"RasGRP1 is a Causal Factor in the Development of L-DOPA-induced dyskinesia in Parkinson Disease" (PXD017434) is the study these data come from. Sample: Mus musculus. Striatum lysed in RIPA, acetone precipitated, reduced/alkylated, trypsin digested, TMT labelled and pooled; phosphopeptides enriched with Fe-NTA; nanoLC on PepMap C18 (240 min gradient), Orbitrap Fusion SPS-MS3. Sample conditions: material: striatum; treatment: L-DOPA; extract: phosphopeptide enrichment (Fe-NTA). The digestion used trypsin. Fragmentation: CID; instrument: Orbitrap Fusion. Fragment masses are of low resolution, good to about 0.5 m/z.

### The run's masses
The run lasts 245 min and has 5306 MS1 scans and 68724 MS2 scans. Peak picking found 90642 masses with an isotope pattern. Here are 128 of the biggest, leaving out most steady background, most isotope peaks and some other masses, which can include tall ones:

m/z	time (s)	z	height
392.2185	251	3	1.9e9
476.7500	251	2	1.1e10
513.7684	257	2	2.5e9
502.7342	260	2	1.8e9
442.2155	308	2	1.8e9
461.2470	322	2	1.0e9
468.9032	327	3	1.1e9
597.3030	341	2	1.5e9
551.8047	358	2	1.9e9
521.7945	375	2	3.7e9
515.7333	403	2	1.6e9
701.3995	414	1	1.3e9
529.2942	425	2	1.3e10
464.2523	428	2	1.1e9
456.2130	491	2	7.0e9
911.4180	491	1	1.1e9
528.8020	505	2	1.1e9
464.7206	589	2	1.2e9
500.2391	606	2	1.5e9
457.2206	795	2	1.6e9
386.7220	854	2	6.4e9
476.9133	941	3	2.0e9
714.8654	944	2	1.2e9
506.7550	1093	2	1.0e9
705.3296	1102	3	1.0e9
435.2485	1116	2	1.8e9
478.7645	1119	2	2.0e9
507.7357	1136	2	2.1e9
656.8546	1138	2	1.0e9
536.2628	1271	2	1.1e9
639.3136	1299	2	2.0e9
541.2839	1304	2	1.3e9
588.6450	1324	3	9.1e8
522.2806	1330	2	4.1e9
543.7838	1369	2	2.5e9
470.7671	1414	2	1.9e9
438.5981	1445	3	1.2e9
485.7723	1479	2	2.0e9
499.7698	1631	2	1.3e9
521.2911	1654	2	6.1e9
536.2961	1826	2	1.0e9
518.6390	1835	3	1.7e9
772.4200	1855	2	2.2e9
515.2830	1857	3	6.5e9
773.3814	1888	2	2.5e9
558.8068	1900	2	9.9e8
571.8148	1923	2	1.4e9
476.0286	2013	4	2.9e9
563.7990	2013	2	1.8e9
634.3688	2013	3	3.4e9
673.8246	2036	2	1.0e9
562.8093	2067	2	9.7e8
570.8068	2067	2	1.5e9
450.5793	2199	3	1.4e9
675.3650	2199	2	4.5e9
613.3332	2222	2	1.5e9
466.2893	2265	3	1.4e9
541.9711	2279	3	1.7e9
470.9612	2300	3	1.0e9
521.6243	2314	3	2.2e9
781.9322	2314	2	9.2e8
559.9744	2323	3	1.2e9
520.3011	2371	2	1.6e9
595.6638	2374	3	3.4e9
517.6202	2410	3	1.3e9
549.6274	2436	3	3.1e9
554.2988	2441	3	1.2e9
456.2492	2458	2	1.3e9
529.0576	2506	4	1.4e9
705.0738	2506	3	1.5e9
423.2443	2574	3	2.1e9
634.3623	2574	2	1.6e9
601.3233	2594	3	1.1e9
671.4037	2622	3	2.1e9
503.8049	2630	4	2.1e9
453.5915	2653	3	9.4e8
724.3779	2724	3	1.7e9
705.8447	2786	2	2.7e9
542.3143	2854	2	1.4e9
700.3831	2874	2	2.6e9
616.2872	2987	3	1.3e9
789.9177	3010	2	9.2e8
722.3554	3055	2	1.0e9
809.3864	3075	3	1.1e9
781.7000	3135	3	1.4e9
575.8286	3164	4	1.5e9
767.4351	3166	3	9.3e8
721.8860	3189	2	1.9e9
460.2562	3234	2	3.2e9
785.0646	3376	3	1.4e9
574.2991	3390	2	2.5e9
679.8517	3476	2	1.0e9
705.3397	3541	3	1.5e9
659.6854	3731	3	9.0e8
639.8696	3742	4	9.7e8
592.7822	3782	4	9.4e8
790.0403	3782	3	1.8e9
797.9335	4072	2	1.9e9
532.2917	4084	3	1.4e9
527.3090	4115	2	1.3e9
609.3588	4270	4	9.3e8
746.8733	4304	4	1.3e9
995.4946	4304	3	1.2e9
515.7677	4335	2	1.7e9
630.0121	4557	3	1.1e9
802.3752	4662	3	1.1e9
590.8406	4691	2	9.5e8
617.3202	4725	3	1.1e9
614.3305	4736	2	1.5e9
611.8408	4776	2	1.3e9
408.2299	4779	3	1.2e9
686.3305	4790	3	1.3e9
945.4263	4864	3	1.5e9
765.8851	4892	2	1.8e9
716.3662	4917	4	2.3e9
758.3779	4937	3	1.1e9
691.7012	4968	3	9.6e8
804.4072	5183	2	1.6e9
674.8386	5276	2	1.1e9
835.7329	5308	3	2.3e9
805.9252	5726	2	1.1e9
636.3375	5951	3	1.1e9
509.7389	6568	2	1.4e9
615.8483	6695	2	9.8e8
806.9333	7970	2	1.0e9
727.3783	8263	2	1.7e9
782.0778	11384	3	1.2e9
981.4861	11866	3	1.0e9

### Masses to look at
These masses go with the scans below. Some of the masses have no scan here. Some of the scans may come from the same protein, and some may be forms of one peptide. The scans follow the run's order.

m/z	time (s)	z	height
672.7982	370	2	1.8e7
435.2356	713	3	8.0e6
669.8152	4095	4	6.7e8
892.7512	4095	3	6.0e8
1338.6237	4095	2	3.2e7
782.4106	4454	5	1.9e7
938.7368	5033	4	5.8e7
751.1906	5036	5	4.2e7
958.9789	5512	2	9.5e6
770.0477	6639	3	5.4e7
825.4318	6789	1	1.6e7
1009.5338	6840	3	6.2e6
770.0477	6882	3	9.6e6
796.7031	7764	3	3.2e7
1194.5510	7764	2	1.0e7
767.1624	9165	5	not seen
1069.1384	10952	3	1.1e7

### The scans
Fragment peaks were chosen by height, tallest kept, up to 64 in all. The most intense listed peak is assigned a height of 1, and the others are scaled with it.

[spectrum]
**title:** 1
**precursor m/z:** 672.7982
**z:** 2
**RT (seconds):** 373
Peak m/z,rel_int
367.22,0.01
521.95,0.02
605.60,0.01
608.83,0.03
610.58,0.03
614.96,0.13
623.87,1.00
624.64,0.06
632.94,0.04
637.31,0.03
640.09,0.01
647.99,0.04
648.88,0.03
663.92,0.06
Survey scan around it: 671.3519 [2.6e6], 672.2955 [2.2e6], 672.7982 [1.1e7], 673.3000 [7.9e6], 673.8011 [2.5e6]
Assignments:
mz,ion
637.31,y5
367.22,b1
623.87,p-H3PO4(2+)
663.92,p-H2O(2+)
Proposed sequence: [TMT6plex]-HS[Phospho]SSYNQGR
Est. probability: 35%
Alternative assignments: [TMT6plex]-HSS[Phospho]SYNQGR, 30%; [TMT6plex]-HSSS[Phospho]YNQGR, 25%
The doubt is over which residue is modified.
From: Synaptoporin (Synpr, Q8BGN8)

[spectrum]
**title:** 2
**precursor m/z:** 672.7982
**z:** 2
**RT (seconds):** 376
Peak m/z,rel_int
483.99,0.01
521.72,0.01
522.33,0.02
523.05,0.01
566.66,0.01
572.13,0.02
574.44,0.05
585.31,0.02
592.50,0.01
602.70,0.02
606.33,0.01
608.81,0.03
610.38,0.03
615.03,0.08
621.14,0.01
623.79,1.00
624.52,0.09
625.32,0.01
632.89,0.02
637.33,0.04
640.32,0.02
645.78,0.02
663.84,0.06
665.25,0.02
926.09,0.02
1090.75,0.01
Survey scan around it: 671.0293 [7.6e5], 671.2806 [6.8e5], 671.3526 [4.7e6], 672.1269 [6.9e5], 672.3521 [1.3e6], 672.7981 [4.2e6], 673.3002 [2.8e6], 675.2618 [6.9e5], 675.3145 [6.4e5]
Assignments:
mz,ion
637.33,y5
610.38,b4-H3PO4
623.79,p-H3PO4(2+)
663.84,p-H2O(2+)
Proposed sequence: [TMT6plex]-HS[Phospho]SSYNQGR
Est. probability: 40%
Alternative assignments: [TMT6plex]-HSS[Phospho]SYNQGR, 35%; [TMT6plex]-HSSS[Phospho]YNQGR, 15%
The doubt is over which residue is modified.
From: Synaptoporin (Synpr, Q8BGN8)

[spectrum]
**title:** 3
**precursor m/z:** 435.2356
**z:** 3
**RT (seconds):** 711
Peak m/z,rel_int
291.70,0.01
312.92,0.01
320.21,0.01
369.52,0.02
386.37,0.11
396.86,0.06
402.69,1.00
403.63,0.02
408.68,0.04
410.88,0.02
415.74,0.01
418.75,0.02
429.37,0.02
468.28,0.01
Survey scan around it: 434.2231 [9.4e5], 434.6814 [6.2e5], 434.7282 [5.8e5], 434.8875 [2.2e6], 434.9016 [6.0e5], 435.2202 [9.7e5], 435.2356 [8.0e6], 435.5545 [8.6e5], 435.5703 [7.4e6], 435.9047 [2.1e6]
Assignments:
mz,ion
402.69,p-H3PO4(3+)
429.37,p-H2O(3+)
Proposed sequence: [TMT6plex]-THVGS[Phospho]HK[TMT6plex]
Est. probability: 99%
From: G-rich sequence factor 1 (Grsf1, Q8C5Q4)

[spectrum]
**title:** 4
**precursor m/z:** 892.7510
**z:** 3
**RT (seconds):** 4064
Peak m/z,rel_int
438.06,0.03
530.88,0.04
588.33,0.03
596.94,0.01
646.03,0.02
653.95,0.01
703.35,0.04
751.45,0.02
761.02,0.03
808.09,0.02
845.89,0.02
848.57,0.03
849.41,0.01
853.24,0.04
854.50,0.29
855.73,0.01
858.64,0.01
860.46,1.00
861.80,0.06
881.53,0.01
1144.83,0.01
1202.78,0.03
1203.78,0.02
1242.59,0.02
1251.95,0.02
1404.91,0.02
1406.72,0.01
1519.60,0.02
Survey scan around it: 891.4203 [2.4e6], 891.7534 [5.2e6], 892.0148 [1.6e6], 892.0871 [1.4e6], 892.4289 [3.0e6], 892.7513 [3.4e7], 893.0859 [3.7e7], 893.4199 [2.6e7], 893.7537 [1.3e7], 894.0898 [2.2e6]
Assignments:
mz,ion
530.88,y9(2+)
588.33,y10(2+)
703.35,y12(2+)
761.02,y13(2+)
438.06,b4(2+)
853.24,y15-H3PO4(2+)
1202.78,b18-H3PO4(2+)
Proposed sequence: [TMT6plex]-TAK[TMT6plex]DS[Phospho]DDDDDVTVTVDRDR
Est. probability: 55%
Alternative assignments: [TMT6plex]-T[Phospho]AK[TMT6plex]DSDDDDDVTVTVDRDR, 45%
The doubt is over which residue is modified.
From: Syntaxin-1A (Stx1a, O35526)

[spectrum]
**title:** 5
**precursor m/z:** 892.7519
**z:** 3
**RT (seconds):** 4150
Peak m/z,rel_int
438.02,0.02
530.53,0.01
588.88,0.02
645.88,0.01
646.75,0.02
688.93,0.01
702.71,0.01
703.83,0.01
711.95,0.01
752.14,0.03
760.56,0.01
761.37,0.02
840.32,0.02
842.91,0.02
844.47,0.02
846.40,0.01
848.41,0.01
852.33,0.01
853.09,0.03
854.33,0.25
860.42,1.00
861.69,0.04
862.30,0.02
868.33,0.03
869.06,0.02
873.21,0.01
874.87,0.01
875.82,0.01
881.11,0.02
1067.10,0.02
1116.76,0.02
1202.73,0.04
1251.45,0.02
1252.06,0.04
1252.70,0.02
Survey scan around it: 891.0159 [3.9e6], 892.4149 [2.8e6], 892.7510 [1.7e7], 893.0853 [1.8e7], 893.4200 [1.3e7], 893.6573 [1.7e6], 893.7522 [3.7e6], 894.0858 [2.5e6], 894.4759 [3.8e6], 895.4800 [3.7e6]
Assignments:
mz,ion
761.37,y6
1252.06,b18(2+)
853.09,y15-H3PO4(2+)
1067.10,b16-H3PO4(2+)
1202.73,b18-H3PO4(2+)
Proposed sequence: [TMT6plex]-TAK[TMT6plex]DS[Phospho]DDDDDVTVTVDRDR
Est. probability: 85%
Alternative assignments: [TMT6plex]-T[Phospho]AK[TMT6plex]DSDDDDDVTVTVDRDR, 10%
The doubt is over which residue is modified.
From: Syntaxin-1A (Stx1a, O35526)

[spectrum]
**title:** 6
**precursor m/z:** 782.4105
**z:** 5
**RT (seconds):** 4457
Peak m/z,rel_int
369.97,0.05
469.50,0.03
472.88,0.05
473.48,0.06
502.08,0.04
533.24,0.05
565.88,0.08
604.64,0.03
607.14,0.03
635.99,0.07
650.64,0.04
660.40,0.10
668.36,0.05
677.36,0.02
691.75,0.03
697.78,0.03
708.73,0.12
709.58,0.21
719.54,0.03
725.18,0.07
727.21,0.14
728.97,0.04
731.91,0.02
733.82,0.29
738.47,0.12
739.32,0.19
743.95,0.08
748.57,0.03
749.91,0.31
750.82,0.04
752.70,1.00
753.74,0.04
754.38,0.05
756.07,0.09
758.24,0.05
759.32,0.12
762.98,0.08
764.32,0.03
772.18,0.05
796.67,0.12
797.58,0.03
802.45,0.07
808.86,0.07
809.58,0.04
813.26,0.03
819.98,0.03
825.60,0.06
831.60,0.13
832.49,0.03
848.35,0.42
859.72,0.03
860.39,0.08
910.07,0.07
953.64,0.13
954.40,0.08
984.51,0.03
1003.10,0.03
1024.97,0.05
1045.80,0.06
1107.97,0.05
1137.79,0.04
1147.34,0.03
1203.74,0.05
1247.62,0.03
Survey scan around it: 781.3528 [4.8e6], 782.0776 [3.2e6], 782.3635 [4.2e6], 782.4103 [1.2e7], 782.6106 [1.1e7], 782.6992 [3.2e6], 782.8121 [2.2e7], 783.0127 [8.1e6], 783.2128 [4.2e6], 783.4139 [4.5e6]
Assignments:
mz,ion
738.47,y5
752.70,y10(2+)
848.35,b14(2+)
831.60,b22(3+)
1247.62,b9-NH3
660.40,y8(2+) or y9-H3PO4(2+)
953.64,b16(2+) or y14(2+)
762.98,p-H3PO4(5+)
Proposed sequence: [TMT6plex]-REHANIDAQSGSQAPNPSTTISPGK[TMT6plex]S[Phospho]PPPAK[TMT6plex]
Est. probability: 45%
Alternative assignments: [TMT6plex]-REHANIDAQSGSQAPNPSTTIS[Phospho]PGK[TMT6plex]SPPPAK[TMT6plex], 35%
The doubt is over which residue is modified.
From: NAD-dependent protein deacetylase sirtuin-2 (Sirt2, Q8VDQ8), if the peptide is right

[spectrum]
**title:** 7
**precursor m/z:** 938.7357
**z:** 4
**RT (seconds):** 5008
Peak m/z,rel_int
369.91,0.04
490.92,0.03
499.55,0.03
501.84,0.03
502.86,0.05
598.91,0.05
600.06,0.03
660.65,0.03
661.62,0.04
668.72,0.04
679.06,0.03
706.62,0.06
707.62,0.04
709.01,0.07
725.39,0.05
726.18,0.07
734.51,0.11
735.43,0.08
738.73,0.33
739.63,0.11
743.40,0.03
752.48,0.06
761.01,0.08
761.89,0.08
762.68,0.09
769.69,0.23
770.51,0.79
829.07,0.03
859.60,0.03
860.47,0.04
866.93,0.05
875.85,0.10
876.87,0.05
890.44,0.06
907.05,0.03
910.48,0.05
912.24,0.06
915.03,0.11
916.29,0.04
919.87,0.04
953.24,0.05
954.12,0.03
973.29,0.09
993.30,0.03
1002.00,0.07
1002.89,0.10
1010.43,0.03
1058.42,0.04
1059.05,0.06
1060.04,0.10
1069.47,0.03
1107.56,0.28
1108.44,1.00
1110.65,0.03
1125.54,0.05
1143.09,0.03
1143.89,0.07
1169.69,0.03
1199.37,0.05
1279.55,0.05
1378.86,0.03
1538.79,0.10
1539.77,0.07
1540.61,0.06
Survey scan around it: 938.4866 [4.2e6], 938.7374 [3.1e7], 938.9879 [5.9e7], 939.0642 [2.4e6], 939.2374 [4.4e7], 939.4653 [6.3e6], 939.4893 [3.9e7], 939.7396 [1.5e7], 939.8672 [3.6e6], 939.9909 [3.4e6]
Assignments:
mz,ion
369.91,y5(2+)
709.01,y9(2+)
752.48,y10(2+)
859.60,y12(2+)
1002.00,y15(2+)
1107.56,y17(2+)
1143.09,y18(2+)
762.68,y18(3+)
490.92,b7(2+)
734.51,b12(2+)
1538.79,b13
769.69,b13(2+)
875.85,b15(2+)
953.24,y15-H3PO4(2+)
915.03,b16-H2O(2+)
973.29,b25-H3PO4(3+)
738.73,y5 or y17(3+)
1539.77,b13 13C
Proposed sequence: [TMT6plex]-EHANIDAQSGSQAPNPSTTISPGK[TMT6plex]S[Phospho]PPPAK[TMT6plex]
Est. probability: 65%
Alternative assignments: [TMT6plex]-EHANIDAQSGSQAPNPSTTIS[Phospho]PGK[TMT6plex]SPPPAK[TMT6plex], 20%
The doubt is over which residue is modified.
From: NAD-dependent protein deacetylase sirtuin-2 (Sirt2, Q8VDQ8)

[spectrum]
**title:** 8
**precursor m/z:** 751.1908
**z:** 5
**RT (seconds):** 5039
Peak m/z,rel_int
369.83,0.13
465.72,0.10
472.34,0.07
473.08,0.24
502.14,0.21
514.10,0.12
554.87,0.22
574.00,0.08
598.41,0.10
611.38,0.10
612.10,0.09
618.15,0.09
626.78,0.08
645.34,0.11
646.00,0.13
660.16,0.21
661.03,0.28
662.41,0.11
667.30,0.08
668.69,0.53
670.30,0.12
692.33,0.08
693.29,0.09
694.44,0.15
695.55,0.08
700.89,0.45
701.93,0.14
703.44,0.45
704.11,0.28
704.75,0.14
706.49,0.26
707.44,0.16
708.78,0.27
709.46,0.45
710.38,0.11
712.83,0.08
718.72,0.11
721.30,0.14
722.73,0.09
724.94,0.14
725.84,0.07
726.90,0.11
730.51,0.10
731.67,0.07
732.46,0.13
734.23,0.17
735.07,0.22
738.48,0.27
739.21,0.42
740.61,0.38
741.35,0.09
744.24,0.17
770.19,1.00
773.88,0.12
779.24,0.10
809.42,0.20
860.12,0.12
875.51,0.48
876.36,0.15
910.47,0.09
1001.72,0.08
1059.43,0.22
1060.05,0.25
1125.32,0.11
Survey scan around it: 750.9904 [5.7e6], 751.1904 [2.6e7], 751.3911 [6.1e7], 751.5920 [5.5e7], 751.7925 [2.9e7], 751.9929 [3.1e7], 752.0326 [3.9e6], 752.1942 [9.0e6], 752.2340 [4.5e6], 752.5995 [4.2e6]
Assignments:
mz,ion
738.48,y5
668.69,y15(3+)
739.21,y17(3+)
554.87,b8(2+)
598.41,b9(2+)
626.78,b10(2+)
670.30,b11(2+)
770.19,b13(2+)
875.51,b15(2+)
1125.32,b20(2+)
703.44,y10-H3PO4(2+)
1059.43,y16(2+) or b19-H2O(2+)
Proposed sequence: [TMT6plex]-EHANIDAQSGSQAPNPSTTISPGK[TMT6plex]S[Phospho]PPPAK[TMT6plex]
Est. probability: 75%
Alternative assignments: [TMT6plex]-EHANIDAQSGSQAPNPSTTIS[Phospho]PGK[TMT6plex]SPPPAK[TMT6plex], 15%
The doubt is over which residue is modified.
From: NAD-dependent protein deacetylase sirtuin-2 (Sirt2, Q8VDQ8)

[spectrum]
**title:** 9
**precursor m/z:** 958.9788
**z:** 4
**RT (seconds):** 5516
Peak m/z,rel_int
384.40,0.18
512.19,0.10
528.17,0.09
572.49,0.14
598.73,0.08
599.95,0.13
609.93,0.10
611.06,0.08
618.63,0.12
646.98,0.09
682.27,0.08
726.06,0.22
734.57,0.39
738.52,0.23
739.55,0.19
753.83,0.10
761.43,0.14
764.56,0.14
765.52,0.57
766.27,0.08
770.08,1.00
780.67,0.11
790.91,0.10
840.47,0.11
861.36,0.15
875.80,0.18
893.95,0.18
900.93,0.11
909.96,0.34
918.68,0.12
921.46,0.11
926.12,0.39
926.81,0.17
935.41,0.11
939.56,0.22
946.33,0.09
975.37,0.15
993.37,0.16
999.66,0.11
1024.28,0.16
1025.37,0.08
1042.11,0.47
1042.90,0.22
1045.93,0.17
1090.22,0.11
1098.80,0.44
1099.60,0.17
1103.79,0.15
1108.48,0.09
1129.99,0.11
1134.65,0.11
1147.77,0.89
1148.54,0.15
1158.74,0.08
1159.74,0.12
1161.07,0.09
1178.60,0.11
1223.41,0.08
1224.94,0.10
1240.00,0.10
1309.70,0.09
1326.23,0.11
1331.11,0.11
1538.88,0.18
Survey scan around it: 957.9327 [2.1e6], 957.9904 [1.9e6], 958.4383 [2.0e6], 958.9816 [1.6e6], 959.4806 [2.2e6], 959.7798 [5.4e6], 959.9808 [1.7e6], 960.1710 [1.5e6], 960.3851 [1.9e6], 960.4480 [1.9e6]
Assignments:
mz,ion
738.52,y5
1042.11,y15(2+)
1147.77,y17(2+)
765.52,y17(3+)
975.37,y24(3+)
1108.48,b8
598.73,b9(2+)
734.57,b12(2+)
1538.88,b13
770.08,b13(2+)
875.80,b15(2+)
1178.60,b9-NH3
1159.74,b21-H3PO4(2+)
1098.80,y17-H3PO4(2+) or y16(2+)
Proposed sequence: [TMT6plex]-EHANIDAQSGSQAPNPSTTIS[Phospho]PGK[TMT6plex]S[Phospho]PPPAK[TMT6plex] selected as M+1
Est. probability: 60%
Alternative assignments: [TMT6plex]-EHANIDAQSGSQAPNPSTT[Phospho]ISPGK[TMT6plex]S[Phospho]PPPAK[TMT6plex] selected as M+1, 10%; [TMT6plex]-EHANIDAQSGSQAPNPST[Phospho]TISPGK[TMT6plex]S[Phospho]PPPAK[TMT6plex] selected as M+1, 5%
The doubt is over which residue is modified.
From: NAD-dependent protein deacetylase sirtuin-2 (Sirt2, Q8VDQ8), if the peptide is right

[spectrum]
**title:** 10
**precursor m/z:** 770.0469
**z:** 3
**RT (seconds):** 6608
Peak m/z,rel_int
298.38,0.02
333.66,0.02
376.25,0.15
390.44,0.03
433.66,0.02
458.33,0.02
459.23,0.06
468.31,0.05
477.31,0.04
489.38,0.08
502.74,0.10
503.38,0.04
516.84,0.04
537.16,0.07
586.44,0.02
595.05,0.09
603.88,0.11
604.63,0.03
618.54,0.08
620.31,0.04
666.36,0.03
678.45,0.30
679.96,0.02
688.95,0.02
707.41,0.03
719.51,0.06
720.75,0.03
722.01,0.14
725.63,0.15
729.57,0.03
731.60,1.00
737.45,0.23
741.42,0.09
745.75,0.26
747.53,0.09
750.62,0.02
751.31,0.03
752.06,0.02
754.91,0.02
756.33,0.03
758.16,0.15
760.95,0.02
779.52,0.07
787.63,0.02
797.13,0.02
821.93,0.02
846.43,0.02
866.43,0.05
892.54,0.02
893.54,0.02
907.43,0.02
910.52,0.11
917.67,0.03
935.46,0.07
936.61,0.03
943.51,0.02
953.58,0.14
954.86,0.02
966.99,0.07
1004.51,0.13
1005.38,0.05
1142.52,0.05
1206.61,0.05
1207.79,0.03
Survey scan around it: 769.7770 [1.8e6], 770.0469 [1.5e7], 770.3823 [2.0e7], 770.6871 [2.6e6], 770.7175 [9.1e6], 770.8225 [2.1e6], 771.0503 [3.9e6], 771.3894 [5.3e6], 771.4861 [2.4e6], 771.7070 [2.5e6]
Assignments:
mz,ion
376.25,y1
489.38,y2
618.54,y3
747.53,y4
907.43,y5
1004.51,y6
502.74,y6(2+)
678.45,y9(2+)
722.01,y10(2+)
458.33,b2
666.36,b4
779.52,b5
866.43,b6
953.58,b7
910.52,b14(2+)
966.99,b15(2+)
935.46,b7-H2O
1206.61,b10-H3PO4
603.88,b10-H3PO4(2+)
797.13,b13-H3PO4(2+)
737.45,p-H3PO4(3+)
936.61,b7-H2O 13C
1005.38,y6 13C
1207.79,b10-H3PO4 13C
Proposed sequence: [TMT6plex]-LDHALSSPSS[Phospho]PC[Carbamidomethyl]EEIK[TMT6plex]
Est. probability: 90%
Alternative assignments: [TMT6plex]-LDHALSSPS[Phospho]SPC[Carbamidomethyl]EEIK[TMT6plex], 5%
The doubt is over which residue is modified.
From: Phytanoyl-CoA hydroxylase-interacting protein-like (Phyhipl, Q8BGT8)

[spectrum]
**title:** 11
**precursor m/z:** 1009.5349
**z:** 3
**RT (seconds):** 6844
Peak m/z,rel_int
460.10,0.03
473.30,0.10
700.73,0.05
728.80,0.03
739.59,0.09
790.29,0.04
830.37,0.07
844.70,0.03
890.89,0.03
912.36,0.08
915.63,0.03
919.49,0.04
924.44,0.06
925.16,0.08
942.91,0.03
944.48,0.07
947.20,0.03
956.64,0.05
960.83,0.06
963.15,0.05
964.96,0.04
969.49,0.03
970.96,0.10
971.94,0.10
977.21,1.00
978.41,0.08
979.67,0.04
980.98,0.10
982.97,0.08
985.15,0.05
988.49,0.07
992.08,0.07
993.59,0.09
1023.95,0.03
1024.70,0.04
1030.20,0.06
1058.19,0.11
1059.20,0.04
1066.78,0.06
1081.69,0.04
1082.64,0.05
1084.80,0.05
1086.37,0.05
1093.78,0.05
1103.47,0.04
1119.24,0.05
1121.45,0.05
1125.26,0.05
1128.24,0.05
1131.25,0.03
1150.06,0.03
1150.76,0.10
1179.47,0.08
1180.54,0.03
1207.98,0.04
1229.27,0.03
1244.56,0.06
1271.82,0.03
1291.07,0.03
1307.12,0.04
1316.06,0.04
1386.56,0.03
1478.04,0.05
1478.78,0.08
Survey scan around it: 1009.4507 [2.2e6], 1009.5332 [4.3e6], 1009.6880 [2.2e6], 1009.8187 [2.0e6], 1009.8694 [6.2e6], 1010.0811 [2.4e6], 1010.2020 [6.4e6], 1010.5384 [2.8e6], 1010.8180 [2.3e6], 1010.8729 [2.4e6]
Assignments:
mz,ion
473.30,y2
739.59,y10(2+)
980.98,y15(2+)
1058.19,y17(2+)
1093.78,y18(2+)
969.49,b7
1179.47,b9
1081.69,b9-H3PO4
963.15,b18-H3PO4(2+)
977.21,p-H3PO4(3+)
1180.54,b9 13C
Proposed sequence: [TMT6plex]-SS[Phospho]EDLAGPLPSSVPSSTTSSK[TMT6plex]PK[TMT6plex]
Est. probability: 55%
Alternative assignments: [TMT6plex]-S[Phospho]SEDLAGPLPSSVPSSTTSSK[TMT6plex]PK[TMT6plex], 45%
The doubt is over which residue is modified.
From: SH2B adapter protein 1 (Sh2b1, Q91ZM2)

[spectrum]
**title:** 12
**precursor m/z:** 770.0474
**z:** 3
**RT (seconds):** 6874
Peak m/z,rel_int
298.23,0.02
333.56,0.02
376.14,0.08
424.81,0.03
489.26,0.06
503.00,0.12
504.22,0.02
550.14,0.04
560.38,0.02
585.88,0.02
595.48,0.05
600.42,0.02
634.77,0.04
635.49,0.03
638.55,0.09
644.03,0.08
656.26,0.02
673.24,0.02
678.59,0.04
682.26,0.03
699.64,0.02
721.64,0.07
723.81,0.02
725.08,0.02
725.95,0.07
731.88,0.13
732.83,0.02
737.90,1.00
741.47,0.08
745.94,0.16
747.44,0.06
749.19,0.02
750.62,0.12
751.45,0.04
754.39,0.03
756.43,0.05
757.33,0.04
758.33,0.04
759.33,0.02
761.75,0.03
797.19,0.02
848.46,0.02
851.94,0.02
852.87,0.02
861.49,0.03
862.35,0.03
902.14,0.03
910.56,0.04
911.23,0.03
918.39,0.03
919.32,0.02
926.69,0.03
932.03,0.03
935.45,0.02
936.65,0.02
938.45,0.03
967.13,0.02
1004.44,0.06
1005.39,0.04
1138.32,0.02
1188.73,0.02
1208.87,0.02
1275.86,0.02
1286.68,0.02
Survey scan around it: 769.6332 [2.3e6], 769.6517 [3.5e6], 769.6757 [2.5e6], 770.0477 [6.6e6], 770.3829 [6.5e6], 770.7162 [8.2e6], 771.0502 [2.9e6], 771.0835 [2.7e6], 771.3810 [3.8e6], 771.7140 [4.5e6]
Same precursor as scan 10, but 4 min later. A modification may sit on another residue here, which would move the fragments between the two sites. The peaks in common include that scan's b14(2+), y1, y2, y4, y6 and y6(2+).
Assignments:
mz,ion
376.14,y1
489.26,y2
747.44,y4
1004.44,y6
503.00,y6(2+)
638.55,y9(2+)
910.56,b14(2+)
935.45,b7-H3PO4
560.38,b9-H3PO4(2+)
644.03,b10-H2O(2+)
861.49,b14-H3PO4(2+)
1005.39,y6 13C
Proposed sequence: [TMT6plex]-LDHALSS[Phospho]PSSPC[Carbamidomethyl]EEIK[TMT6plex]
Est. probability: 60%
Alternative assignments: [TMT6plex]-LDHALS[Phospho]SPSSPC[Carbamidomethyl]EEIK[TMT6plex], 20%; [TMT6plex]-LDHALSSPSS[Phospho]PC[Carbamidomethyl]EEIK[TMT6plex], 15%; [TMT6plex]-LDHALSSPS[Phospho]SPC[Carbamidomethyl]EEIK[TMT6plex], 5%
The doubt is over which residue is modified.
From: Phytanoyl-CoA hydroxylase-interacting protein-like (Phyhipl, Q8BGT8)

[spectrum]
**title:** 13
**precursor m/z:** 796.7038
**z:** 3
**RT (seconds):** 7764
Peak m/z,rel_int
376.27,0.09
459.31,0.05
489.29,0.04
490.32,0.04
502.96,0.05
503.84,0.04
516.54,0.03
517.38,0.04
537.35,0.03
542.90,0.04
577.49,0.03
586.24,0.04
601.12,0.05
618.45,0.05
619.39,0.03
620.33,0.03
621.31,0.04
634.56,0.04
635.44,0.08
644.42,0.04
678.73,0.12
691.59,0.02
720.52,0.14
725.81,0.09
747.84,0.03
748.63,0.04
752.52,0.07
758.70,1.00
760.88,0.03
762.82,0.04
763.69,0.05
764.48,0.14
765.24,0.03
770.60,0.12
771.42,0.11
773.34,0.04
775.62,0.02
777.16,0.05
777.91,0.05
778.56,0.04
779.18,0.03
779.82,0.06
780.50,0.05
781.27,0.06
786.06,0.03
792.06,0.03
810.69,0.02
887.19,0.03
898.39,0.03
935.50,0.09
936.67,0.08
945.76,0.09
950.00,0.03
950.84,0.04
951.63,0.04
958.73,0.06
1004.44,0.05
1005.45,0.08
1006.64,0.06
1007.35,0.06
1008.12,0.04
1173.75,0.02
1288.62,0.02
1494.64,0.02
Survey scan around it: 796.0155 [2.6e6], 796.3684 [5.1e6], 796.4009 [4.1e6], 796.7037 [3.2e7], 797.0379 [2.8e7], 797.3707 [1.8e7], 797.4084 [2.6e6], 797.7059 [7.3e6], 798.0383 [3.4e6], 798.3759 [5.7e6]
Against scan 10, the neutral mass is about 79.97 Da heavier. Recurring here: scan 10's y1, y2, y3, y6 and y9(2+).
Assignments:
mz,ion
376.27,y1
489.29,y2
618.45,y3
1004.44,y6
678.73,y9(2+)
537.35,y7-H3PO4(2+)
935.50,b7-H3PO4
1005.45,a7
764.48,p-H3PO4(3+)
619.39,y3 13C
Proposed sequence: [TMT6plex]-LDHALSS[Phospho]PSS[Phospho]PC[Carbamidomethyl]EEIK[TMT6plex]
Est. probability: 70%
Alternative assignments: [TMT6plex]-LDHALS[Phospho]SPSS[Phospho]PC[Carbamidomethyl]EEIK[TMT6plex], 20%
The doubt is over which residue is modified.
From: Phytanoyl-CoA hydroxylase-interacting protein-like (Phyhipl, Q8BGT8)

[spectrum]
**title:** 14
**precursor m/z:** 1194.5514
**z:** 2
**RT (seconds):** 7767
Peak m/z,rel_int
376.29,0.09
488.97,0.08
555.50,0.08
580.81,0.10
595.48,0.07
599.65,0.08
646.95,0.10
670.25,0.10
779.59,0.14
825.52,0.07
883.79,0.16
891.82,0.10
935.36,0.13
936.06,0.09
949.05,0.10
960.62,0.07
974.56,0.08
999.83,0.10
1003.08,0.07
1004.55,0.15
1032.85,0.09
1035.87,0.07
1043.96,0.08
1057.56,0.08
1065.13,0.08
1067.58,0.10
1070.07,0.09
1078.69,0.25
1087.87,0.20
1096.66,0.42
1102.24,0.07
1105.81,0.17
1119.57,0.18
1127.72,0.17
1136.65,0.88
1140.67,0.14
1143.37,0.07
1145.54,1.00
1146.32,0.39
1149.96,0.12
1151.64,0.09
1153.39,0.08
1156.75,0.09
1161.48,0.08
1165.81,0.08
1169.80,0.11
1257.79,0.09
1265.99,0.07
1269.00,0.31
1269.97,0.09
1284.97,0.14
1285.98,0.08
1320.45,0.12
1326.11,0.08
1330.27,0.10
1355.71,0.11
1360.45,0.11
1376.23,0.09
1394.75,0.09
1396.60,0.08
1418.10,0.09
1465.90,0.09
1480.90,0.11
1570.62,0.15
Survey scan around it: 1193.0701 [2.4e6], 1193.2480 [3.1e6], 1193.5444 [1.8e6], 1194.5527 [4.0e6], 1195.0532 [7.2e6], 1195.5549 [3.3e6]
Compared with scan 10, the neutral mass is about 79.97 Da heavier. Shared peaks include scan 10's b5, y1 and y6.
Assignments:
mz,ion
376.29,y1
1004.55,y6
1355.71,y9
595.48,b3
779.59,b5
1153.39,y7-H2O
1257.79,y9-H3PO4
974.56,y15-H3PO4(2+)
1119.57,b9-H3PO4
1145.54,p-H3PO4(2+)
Proposed sequence: [TMT6plex]-LDHALSS[Phospho]PSS[Phospho]PC[Carbamidomethyl]EEIK[TMT6plex]
Est. probability: 80%
Alternative assignments: [TMT6plex]-LDHALS[Phospho]SPSS[Phospho]PC[Carbamidomethyl]EEIK[TMT6plex], 10%; [TMT6plex]-LDHALSS[Phospho]PS[Phospho]SPC[Carbamidomethyl]EEIK[TMT6plex], 5%
The doubt is over which residue is modified.
From: Phytanoyl-CoA hydroxylase-interacting protein-like (Phyhipl, Q8BGT8)

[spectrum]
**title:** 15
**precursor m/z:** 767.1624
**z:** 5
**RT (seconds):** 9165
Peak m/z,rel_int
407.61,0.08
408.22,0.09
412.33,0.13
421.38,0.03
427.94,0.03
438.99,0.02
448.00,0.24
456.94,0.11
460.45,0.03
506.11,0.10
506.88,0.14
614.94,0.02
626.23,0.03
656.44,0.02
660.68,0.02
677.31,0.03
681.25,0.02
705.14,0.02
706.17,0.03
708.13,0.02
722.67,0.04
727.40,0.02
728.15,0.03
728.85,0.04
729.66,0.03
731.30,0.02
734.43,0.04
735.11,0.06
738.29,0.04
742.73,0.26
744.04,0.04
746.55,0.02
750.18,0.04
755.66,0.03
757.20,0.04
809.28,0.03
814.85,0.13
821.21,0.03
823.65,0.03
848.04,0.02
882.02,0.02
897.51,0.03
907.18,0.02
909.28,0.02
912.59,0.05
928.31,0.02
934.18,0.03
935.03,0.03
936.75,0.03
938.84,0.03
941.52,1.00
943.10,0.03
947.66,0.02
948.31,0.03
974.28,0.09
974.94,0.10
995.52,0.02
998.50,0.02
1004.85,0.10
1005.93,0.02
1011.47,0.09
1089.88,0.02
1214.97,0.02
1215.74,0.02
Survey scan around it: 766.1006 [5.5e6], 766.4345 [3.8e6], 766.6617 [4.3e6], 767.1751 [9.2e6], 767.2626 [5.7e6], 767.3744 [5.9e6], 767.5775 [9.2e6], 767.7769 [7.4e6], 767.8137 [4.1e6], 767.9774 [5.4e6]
Assignments: no assignments
Proposed sequence: unknown

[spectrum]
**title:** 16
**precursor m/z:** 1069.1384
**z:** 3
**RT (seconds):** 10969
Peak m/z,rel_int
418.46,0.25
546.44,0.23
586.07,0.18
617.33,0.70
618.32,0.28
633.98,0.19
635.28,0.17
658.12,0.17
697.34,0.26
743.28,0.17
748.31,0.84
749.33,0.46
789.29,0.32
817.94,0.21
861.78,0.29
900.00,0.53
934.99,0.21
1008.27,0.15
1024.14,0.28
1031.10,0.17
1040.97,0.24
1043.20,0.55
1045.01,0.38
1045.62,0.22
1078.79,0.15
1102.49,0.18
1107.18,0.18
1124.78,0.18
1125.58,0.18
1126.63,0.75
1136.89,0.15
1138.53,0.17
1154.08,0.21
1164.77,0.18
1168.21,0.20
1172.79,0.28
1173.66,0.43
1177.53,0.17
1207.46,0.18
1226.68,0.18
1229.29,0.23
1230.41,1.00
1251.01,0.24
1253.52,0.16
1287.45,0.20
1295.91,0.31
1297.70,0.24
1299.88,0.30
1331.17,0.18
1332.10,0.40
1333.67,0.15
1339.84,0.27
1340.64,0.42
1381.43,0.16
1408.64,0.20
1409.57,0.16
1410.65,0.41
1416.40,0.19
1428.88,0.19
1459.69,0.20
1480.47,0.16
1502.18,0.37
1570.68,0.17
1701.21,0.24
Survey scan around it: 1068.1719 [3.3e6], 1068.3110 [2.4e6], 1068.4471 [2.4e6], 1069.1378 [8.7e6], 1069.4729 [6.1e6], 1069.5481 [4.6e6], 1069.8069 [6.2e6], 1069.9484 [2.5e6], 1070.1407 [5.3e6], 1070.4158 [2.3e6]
Assignments:
mz,ion
418.46,y3
546.44,y4
617.33,y5
748.31,y6
1339.84,y11
1410.65,y12
1226.68,y21(2+)
697.34,b4
1408.64,b11
1177.53,y21-H3PO4(2+)
1024.14,b17-H3PO4(2+)
618.32,y5 13C
749.33,y6 13C
1409.57,b11 13C
Proposed sequence: [TMT6plex]-QEPLGS[Phospho]DSEGVNC[Carbamidomethyl]LAYDEAIMAQQDR
Est. probability: 50%
Alternative assignments: [TMT6plex]-QEPLGSDS[Phospho]EGVNC[Carbamidomethyl]LAYDEAIMAQQDR, 40%
The doubt is over which residue is modified.
From: Ubiquitin thioesterase OTUB1 (Otub1, Q7TQI3)

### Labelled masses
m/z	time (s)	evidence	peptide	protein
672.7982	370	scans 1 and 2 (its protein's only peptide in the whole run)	[TMT6plex]-HS[Phospho]SSYNQGR (site uncertain)	Synpr (rests on one peptide)
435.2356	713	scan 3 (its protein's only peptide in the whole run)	[TMT6plex]-THVGS[Phospho]HK[TMT6plex]	Grsf1 (rests on one peptide)
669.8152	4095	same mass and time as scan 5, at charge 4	[TMT6plex]-TAK[TMT6plex]DS[Phospho]DDDDDVTVTVDRDR (site uncertain)	Stx1a
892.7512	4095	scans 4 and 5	[TMT6plex]-TAK[TMT6plex]DS[Phospho]DDDDDVTVTVDRDR (site uncertain)	Stx1a
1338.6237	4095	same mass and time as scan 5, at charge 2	[TMT6plex]-TAK[TMT6plex]DS[Phospho]DDDDDVTVTVDRDR (site uncertain)	Stx1a
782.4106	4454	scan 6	[TMT6plex]-REHANIDAQSGSQAPNPSTTISPGK[TMT6plex]S[Phospho]PPPAK[TMT6plex] (only a guess)	Sirt2, if the peptide is right
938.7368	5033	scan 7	[TMT6plex]-EHANIDAQSGSQAPNPSTTISPGK[TMT6plex]S[Phospho]PPPAK[TMT6plex] (site uncertain)	Sirt2
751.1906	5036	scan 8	[TMT6plex]-EHANIDAQSGSQAPNPSTTISPGK[TMT6plex]S[Phospho]PPPAK[TMT6plex] (site uncertain)	Sirt2
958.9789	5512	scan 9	[TMT6plex]-EHANIDAQSGSQAPNPSTTIS[Phospho]PGK[TMT6plex]S[Phospho]PPPAK[TMT6plex] selected as M+1 (uncertain)	Sirt2, if the peptide is right
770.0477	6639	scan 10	[TMT6plex]-LDHALSSPSS[Phospho]PC[Carbamidomethyl]EEIK[TMT6plex] (site uncertain)	Phyhipl
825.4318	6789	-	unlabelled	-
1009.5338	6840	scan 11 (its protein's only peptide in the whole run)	[TMT6plex]-SS[Phospho]EDLAGPLPSSVPSSTTSSK[TMT6plex]PK[TMT6plex] (site uncertain)	Sh2b1 (rests on one peptide)
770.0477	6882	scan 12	[TMT6plex]-LDHALSS[Phospho]PSSPC[Carbamidomethyl]EEIK[TMT6plex] (site uncertain)	Phyhipl
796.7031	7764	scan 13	[TMT6plex]-LDHALSS[Phospho]PSS[Phospho]PC[Carbamidomethyl]EEIK[TMT6plex] (site uncertain)	Phyhipl
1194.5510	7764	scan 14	[TMT6plex]-LDHALSS[Phospho]PSS[Phospho]PC[Carbamidomethyl]EEIK[TMT6plex] (site uncertain)	Phyhipl
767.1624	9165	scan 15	unlabelled	-
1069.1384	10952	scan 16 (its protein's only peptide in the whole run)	[TMT6plex]-QEPLGS[Phospho]DSEGVNC[Carbamidomethyl]LAYDEAIMAQQDR (site uncertain)	Otub1 (rests on one peptide)